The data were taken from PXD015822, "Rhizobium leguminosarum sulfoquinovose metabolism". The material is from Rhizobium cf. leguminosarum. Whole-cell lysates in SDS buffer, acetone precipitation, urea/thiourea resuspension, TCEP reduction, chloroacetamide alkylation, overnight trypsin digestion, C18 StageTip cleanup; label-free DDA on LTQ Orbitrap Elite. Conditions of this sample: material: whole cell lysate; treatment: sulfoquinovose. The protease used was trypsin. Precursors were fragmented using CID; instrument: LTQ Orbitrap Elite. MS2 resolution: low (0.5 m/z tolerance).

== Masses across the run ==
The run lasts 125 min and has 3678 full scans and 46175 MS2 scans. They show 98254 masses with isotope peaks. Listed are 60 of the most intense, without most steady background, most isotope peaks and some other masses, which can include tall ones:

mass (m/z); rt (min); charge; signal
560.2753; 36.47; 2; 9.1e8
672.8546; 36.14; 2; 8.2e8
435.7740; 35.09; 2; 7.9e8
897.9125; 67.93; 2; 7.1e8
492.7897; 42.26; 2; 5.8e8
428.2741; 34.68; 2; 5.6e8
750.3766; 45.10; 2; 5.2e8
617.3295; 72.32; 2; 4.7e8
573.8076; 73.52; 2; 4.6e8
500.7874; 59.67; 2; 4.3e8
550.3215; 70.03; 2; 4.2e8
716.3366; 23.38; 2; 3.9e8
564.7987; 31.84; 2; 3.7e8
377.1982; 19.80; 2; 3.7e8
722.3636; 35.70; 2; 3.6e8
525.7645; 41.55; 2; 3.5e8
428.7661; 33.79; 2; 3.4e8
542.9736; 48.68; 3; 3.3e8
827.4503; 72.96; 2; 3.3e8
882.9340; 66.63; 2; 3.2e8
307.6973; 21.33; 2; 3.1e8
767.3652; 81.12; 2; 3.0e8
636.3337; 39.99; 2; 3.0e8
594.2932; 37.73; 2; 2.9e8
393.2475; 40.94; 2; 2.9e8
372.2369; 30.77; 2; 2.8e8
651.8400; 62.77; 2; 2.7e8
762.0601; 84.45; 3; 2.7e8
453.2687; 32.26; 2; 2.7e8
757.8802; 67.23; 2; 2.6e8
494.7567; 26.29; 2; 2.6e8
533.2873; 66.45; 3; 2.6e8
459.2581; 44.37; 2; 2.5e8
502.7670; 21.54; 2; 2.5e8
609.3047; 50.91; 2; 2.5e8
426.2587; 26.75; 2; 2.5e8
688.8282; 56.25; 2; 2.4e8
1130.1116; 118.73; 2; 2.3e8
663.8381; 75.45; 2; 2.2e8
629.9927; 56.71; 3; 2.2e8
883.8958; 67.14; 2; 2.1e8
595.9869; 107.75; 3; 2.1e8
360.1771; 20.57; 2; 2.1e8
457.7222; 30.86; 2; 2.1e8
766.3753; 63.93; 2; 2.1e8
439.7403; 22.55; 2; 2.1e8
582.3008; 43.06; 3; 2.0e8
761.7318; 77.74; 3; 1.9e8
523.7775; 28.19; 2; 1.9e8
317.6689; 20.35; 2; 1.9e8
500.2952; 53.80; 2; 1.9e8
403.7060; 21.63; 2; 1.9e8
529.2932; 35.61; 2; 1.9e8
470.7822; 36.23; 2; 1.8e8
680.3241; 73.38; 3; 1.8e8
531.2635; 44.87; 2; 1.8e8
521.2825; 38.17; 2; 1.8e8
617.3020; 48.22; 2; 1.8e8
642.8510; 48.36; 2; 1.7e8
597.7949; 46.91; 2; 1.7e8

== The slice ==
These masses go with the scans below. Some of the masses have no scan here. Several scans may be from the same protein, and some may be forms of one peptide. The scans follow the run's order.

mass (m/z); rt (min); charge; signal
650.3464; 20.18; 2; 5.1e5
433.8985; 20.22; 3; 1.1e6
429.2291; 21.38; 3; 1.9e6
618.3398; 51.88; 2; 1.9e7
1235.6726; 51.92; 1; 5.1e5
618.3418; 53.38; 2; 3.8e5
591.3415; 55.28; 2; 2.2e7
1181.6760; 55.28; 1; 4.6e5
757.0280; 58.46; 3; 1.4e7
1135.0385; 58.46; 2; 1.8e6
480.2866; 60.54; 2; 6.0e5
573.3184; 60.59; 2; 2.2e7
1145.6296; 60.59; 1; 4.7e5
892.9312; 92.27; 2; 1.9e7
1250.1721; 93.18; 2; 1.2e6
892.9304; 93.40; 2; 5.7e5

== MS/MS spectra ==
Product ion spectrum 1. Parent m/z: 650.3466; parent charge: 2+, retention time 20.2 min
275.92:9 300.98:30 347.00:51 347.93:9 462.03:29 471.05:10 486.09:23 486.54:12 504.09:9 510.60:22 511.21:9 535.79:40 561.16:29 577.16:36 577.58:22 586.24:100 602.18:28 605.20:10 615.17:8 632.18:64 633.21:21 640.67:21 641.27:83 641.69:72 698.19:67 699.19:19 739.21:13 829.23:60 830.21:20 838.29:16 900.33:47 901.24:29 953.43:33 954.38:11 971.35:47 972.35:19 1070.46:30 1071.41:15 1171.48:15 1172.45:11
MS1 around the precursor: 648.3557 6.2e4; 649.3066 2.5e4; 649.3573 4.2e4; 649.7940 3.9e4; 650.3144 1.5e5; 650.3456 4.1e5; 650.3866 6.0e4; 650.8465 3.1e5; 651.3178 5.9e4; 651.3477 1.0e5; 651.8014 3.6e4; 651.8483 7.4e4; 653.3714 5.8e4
Fragment annotation:
y2+	275.92
y3+	347.00
y4+	462.03
y5+	561.16
y6+	698.19
y7+	829.23
y8+	900.33
y9+	971.35
y9++	486.09
y10+	1070.46
y10++	535.79
y11+	1171.48
y11++	586.24
b5+	471.05
b6+	602.18
b7+	739.21
b8+	838.29
b9+	953.43
a3+	300.98
parent-H2O++	641.27
y6+ 13C	699.19
y7+ 13C	830.21
y8+ 13C	901.24
b9+ 13C	954.38
y9+ 13C	972.35
y10+ 13C	1071.41
y11+ 13C	1172.45
Match: KTVAAMHVDATR (confidence 99%)

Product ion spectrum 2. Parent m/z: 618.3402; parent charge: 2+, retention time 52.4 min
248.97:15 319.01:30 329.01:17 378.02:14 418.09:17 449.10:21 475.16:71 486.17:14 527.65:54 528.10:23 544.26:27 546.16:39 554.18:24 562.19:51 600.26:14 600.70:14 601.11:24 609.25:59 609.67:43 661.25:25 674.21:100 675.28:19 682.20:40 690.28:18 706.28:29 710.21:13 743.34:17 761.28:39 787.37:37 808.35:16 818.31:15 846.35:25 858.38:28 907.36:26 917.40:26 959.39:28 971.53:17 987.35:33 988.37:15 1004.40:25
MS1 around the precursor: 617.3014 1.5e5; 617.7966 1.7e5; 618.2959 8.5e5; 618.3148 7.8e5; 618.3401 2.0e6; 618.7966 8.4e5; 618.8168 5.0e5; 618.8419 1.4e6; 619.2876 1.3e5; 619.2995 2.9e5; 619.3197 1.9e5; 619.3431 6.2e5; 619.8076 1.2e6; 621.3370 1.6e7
Fragment annotation:
y3+	319.01
y4+	418.09
y5+	475.16
y6+	546.16
y8+	674.21
y9+	787.37
y10+	858.38
y11+	971.53
y11++	486.17
b3+	378.02
b4+	449.10
b5+	562.19
b7+	690.28
b8+	761.28
b9+	818.31
b10+	917.40
b11+	1004.40
b5-H2O+	544.26
b6-H2O+	601.11
b8-H2O+	743.34
parent-H2O++	609.25
y8+ 13C	675.28
Match: TYLALGAAGVSGR (confidence 99%)

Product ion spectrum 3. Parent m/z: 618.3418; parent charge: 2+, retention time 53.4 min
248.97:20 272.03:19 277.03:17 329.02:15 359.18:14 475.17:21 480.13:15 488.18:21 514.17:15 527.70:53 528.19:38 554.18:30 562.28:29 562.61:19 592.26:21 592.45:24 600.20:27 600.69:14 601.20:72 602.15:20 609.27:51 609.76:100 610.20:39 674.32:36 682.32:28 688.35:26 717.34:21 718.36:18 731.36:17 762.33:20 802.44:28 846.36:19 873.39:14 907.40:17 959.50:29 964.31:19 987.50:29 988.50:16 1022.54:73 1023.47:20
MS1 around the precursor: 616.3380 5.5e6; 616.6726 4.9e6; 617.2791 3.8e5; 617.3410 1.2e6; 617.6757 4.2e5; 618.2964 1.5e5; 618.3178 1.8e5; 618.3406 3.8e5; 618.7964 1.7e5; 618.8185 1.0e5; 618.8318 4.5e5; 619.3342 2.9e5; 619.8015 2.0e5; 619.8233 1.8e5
The same precursor as scan 2. The peaks in common include that scan's b5+, y5+ and y8+.
Fragment annotation:
y5+	475.17
y8+	674.32
b5+	562.28
y7-NH3+	600.20
b6-H2O+	601.20
parent-H2O++	609.76
b6-H2O+ 13C	602.15
Match: TYLALGAAGVSGR (confidence 60%)

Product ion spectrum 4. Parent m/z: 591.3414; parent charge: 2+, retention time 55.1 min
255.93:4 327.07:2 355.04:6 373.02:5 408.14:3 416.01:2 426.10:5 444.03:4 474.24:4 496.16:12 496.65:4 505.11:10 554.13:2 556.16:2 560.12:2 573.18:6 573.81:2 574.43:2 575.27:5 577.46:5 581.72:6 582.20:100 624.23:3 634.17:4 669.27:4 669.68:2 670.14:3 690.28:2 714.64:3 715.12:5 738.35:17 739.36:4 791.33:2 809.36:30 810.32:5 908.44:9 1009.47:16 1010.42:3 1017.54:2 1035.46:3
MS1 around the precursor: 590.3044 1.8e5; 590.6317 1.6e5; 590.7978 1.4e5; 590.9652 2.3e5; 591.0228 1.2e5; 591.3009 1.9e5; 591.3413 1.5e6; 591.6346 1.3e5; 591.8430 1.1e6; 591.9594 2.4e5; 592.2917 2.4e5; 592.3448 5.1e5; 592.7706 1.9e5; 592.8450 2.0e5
Fragment annotation:
y4+	474.24
y5+	575.27
y6+	738.35
y7+	809.36
y8+	908.44
y9+	1009.47
y9++	505.11
b4+	373.02
b5+	444.03
b10+	1035.46
y9-H2O++	496.16
b3-H2O+	255.93
b5-H2O+	426.10
b7-H2O+	690.28
b10-H2O+	1017.54
parent-H2O++	582.20
y6+ 13C	739.36
y7+ 13C	810.32
y9+ 13C	1010.42
Match: TATVAYTTLLK (confidence 99%)

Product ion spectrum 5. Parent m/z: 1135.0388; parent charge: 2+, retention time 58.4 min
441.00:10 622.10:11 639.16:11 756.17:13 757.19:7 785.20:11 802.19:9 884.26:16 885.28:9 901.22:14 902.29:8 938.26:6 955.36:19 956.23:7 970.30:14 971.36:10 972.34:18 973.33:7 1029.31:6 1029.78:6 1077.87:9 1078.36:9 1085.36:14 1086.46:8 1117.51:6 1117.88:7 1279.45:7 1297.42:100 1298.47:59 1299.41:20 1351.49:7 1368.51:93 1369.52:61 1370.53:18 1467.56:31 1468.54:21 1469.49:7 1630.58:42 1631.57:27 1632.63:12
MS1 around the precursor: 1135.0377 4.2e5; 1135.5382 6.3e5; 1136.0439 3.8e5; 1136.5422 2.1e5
Fragment annotation:
y3+	441.00
y6+	756.17
y8+	970.30
y9+	1085.36
y11+	1297.42
y12+	1368.51
y13+	1467.56
y14+	1630.58
y18++	1029.31
y19++	1077.87
b6+	639.16
b7+	802.19
b8+	901.22
b9+	972.34
y11-H2O+	1279.45
y12-NH3+	1351.49
b6-NH3+	622.10
b7-NH3+	785.20
b8-NH3+	884.26
b9-NH3+	955.36
y6+ 13C	757.19
b8-NH3+ 13C	885.28
b8+ 13C	902.29
b9-NH3+ 13C	956.23
y8+ 13C	971.36
b9+ 13C	973.33
y9+ 13C	1086.46
y11+ 13C	1298.47
y12+ 13C	1369.52
y13+ 13C	1468.54
y14+ 13C	1631.57
Match: NPAENIYVAPDDTISIDHER (confidence 99%)

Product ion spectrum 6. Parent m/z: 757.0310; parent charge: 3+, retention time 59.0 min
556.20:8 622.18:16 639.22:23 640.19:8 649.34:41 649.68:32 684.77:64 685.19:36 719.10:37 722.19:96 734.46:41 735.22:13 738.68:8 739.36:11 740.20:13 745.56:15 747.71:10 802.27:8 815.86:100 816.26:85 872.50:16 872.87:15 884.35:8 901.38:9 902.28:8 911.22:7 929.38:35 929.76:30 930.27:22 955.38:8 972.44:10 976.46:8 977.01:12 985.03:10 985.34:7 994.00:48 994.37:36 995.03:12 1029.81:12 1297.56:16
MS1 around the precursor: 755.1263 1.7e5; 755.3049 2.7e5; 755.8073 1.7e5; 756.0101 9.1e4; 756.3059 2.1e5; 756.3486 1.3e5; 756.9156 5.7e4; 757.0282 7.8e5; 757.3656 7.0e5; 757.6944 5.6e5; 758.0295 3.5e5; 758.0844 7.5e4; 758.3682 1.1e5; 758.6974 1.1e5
The same neutral mass as scan 5, in a different charge state. The peaks in common include scan 5's b6+, b7+, b8+, b9+ and y11+.
Fragment annotation:
y4+	556.20
y11+	1297.56
y11++	649.34
y12++	684.77
y13++	734.46
y14++	815.86
y15++	872.50
y16++	929.38
y17++	994.00
y18++	1029.81
y19+++	719.10
b6+	639.22
b7+	802.27
b8+	901.38
b9+	972.44
y6-NH3+	739.36
y17-H2O++	985.03
b6-NH3+	622.18
b8-NH3+	884.35
b9-NH3+	955.38
b6+ 13C	640.19
Match: NPAENIYVAPDDTISIDHER (confidence 90%)

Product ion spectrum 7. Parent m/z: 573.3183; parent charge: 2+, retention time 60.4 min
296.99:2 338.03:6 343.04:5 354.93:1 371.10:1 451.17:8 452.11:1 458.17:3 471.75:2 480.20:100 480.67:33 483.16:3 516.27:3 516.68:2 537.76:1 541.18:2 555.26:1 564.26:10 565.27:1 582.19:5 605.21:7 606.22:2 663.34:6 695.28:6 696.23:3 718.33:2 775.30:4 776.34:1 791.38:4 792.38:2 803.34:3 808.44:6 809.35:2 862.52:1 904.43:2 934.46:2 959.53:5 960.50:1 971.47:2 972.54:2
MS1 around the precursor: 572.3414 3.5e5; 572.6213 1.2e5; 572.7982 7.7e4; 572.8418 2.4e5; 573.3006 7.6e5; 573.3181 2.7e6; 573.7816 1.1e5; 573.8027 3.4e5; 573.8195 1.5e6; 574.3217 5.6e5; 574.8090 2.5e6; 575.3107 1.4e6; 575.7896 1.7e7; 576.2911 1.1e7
Fragment annotation:
y3+	451.17
y5+	663.34
y8+	959.53
y8++	480.20
b5+	483.16
b6+	582.19
b7+	695.28
b8+	808.44
b9+	971.47
y3+ 13C	452.11
b7+ 13C	696.23
b8+ 13C	809.35
y8+ 13C	960.50
Match: ADPAQVLLYR (confidence 99%)

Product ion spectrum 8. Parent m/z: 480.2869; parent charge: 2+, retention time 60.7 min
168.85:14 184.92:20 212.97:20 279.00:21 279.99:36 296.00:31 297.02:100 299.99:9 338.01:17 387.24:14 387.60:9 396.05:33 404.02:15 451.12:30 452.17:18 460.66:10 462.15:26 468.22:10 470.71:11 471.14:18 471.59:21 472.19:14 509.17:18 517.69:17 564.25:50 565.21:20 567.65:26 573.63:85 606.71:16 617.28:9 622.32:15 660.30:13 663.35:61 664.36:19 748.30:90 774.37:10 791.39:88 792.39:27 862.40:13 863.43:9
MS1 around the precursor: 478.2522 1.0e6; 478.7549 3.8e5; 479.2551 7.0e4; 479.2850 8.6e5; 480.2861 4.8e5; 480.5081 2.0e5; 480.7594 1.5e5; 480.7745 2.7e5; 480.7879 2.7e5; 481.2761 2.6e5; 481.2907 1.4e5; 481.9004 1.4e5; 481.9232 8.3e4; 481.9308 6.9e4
Compared with scan 7, the neutral mass is about 186.06 Da lighter. Shared peaks include scan 7's y3+ and y5+. Shifted by that mass: that scan's b5+ to 297.02 (b3+ here), b7+ to 509.17 (b5+ here), b8+ to 622.32 (b6+ here).
Fragment annotation:
y2+	338.01
y3+	451.12
y4+	564.25
y5+	663.35
y6+	791.39
y7+	862.40
b2+	168.85
b3+	297.02
b5+	509.17
b6+	622.32
y6-NH3+	774.37
b3-H2O+	279.00
b3-NH3+	279.99
b4+ or y6++	396.05
parent-H2O++	471.14
y4+ 13C	565.21
y5+ 13C	664.36
y6+ 13C	792.39
y7+ 13C	863.43
Match: PAQVLLYR (confidence 99%)

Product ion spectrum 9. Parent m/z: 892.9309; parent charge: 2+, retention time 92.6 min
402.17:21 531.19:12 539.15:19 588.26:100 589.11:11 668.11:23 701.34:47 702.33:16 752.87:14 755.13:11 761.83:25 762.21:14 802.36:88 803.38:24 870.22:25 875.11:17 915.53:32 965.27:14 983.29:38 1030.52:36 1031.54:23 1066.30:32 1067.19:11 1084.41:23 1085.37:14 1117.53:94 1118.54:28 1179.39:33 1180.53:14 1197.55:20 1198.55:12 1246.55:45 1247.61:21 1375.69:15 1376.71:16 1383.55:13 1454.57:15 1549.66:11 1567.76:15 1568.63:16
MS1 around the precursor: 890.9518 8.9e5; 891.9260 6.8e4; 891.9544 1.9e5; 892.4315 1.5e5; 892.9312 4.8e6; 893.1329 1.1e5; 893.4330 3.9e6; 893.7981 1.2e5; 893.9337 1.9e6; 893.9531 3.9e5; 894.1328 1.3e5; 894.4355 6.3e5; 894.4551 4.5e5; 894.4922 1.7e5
Fragment annotation:
y4+	402.17
y5+	531.19
y6+	588.26
y7+	701.34
y8+	802.36
y9+	915.53
y10+	1030.52
y11+	1117.53
y12+	1246.55
y13+	1375.69
y14++	761.83
b4+	539.15
b5+	668.11
b6+	755.13
b7+	870.22
b8+	983.29
b9+	1084.41
b10+	1197.55
b12+	1383.55
b13+	1454.57
b14+	1567.76
y14-H2O++	752.87
b8-H2O+	965.27
b9-H2O+	1066.30
b10-H2O+	1179.39
b14-H2O+	1549.66
y6+ 13C	589.11
y7+ 13C	702.33
y8+ 13C	803.38
y10+ 13C	1031.54
b9-H2O+ 13C	1067.19
b9+ 13C	1085.37
y11+ 13C	1118.54
b10-H2O+ 13C	1180.53
b10+ 13C	1198.55
y12+ 13C	1247.61
b14+ 13C	1568.63
Match: FDFEESDLTLGEAIAK (confidence 99%)

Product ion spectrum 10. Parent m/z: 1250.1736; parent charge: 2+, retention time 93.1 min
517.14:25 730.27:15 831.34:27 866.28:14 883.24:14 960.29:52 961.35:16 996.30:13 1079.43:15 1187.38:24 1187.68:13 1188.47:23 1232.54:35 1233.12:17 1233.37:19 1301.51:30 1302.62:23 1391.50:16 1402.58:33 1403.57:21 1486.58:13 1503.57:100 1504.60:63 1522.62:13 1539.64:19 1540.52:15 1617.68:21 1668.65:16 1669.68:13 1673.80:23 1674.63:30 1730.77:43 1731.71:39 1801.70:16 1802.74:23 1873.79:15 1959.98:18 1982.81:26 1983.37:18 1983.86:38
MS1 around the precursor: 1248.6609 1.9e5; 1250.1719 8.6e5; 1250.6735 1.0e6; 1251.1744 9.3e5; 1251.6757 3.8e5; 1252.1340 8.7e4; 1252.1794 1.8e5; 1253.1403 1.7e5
Fragment annotation:
y4+	517.14
y6+	730.27
y7+	831.34
y8+	960.29
y10+	1187.38
y11+	1301.51
y12+	1402.58
y13+	1503.57
y15+	1673.80
y16+	1730.77
y17+	1801.70
y19+	1959.98
b10+	883.24
b11+	996.30
b16+	1539.64
b17+	1668.65
b20+	1982.81
y13-NH3+	1486.58
b12-H2O+	1079.43
b16-NH3+	1522.62
y16++ or b10-NH3+	866.28
y8+ 13C	961.35
y11+ 13C	1302.62
y12+ 13C	1403.57
y13+ 13C	1504.60
b16+ 13C	1540.52
b17+ 13C	1669.68
y15+ 13C	1674.63
y16+ 13C	1731.71
Match: VLDVISAAGGLTTNNIETNVTLQR (confidence 99%)

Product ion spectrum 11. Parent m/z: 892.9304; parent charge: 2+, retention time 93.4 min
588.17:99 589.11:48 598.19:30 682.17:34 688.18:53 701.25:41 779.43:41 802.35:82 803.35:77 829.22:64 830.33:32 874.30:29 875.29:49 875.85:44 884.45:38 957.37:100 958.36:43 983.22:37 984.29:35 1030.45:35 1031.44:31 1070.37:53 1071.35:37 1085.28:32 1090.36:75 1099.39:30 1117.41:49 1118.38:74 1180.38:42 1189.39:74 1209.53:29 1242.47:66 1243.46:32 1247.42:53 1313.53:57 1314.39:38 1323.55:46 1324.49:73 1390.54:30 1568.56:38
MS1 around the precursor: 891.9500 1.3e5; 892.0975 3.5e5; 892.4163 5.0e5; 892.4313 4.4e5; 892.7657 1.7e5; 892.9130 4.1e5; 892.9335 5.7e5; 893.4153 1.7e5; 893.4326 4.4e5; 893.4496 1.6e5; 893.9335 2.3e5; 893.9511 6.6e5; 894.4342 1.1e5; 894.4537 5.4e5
The same precursor as scan 9. The peaks in common include scan 9's b8+, y6+, y7+, y8+, y10+ and y11+.
Fragment annotation:
y6+	588.17
y7+	701.25
y8+	802.35
y10+	1030.45
y11+	1117.41
y13++	688.18
b8+	983.22
y11-H2O+	1099.39
y6+ 13C	589.11
Match: FDFEESDLTLGEAIAK (confidence 90%)

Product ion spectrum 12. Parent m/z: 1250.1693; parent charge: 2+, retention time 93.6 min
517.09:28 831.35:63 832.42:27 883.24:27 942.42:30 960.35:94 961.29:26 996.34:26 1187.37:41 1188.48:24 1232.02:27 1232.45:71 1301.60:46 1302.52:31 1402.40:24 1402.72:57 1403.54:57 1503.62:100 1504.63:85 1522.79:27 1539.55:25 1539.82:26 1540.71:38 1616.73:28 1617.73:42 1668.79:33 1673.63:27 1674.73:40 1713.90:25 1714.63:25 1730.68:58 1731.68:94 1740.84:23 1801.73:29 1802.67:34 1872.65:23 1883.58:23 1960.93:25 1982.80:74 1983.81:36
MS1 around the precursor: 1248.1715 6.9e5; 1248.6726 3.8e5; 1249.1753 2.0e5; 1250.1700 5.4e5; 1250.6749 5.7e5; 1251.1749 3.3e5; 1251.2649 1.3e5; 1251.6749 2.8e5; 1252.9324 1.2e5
Same precursor as scan 10. Shared peaks include scan 10's y8+, y10+, y11+, y12+, y13+, y15+, y16+ and y17+.
Fragment annotation:
y4+	517.09
y7+	831.35
y8+	960.35
y10+	1187.37
y11+	1301.60
y12+	1402.72
y13+	1503.62
y14+	1616.73
y15+	1673.63
y16+	1730.68
y17+	1801.73
y18+	1872.65
b10+	883.24
b11+	996.34
b16+	1539.82
b17+	1668.79
b19+	1883.58
b20+	1982.80
b16-NH3+	1522.79
y7+ 13C	832.42
y8+ 13C	961.29
y10+ 13C	1188.48
y11+ 13C	1302.52
y12+ 13C	1403.54
y13+ 13C	1504.63
y17+ 13C	1802.67
b20+ 13C	1983.81
Match: VLDVISAAGGLTTNNIETNVTLQR (confidence 99%)

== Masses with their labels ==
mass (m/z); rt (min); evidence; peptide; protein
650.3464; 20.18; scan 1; KTVAAMHVDATR; Polysaccharide export protein (A0A7Y2W7Y9)
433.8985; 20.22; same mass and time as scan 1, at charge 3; KTVAAMHVDATR; Polysaccharide export protein (A0A7Y2W7Y9)
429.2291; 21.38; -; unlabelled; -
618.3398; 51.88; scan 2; TYLALGAAGVSGR; Polysaccharide export protein (A0A7Y2W7Y9)
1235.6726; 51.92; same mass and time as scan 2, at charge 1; TYLALGAAGVSGR; Polysaccharide export protein (A0A7Y2W7Y9)
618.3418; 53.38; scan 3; TYLALGAAGVSGR (uncertain); Polysaccharide export protein (A0A7Y2W7Y9), if the peptide is right
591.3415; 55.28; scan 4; TATVAYTTLLK; Polysaccharide export protein (A0A7Y2W7Y9)
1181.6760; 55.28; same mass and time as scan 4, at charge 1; TATVAYTTLLK; Polysaccharide export protein (A0A7Y2W7Y9)
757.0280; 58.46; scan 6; NPAENIYVAPDDTISIDHER; Polysaccharide export protein (A0A7Y2W7Y9)
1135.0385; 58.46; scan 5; NPAENIYVAPDDTISIDHER; Polysaccharide export protein (A0A7Y2W7Y9)
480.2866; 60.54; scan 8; PAQVLLYR; Polysaccharide export protein (A0A7Y2W7Y9)
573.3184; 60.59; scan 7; ADPAQVLLYR; Polysaccharide export protein (A0A7Y2W7Y9)
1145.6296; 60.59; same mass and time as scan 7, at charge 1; ADPAQVLLYR; Polysaccharide export protein (A0A7Y2W7Y9)
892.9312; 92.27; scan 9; FDFEESDLTLGEAIAK; Polysaccharide export protein (A0A7Y2W7Y9)
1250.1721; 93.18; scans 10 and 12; VLDVISAAGGLTTNNIETNVTLQR; Polysaccharide export protein (A0A7Y2W7Y9)
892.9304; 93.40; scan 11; FDFEESDLTLGEAIAK; Polysaccharide export protein (A0A7Y2W7Y9)

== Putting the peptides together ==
- Scans 1, 2, 4, 5, 6, 7, 8, 9, 10, 11 and 12: 8 peptides of Polysaccharide export protein (HLI17_26505, A0A7Y2W7Y9, Rhizobium laguerreae). These scans cover residues 205-228, 232-262, 264-292, 301-310 and 315-326 of its 403 residues. Scan 3 may belong here too.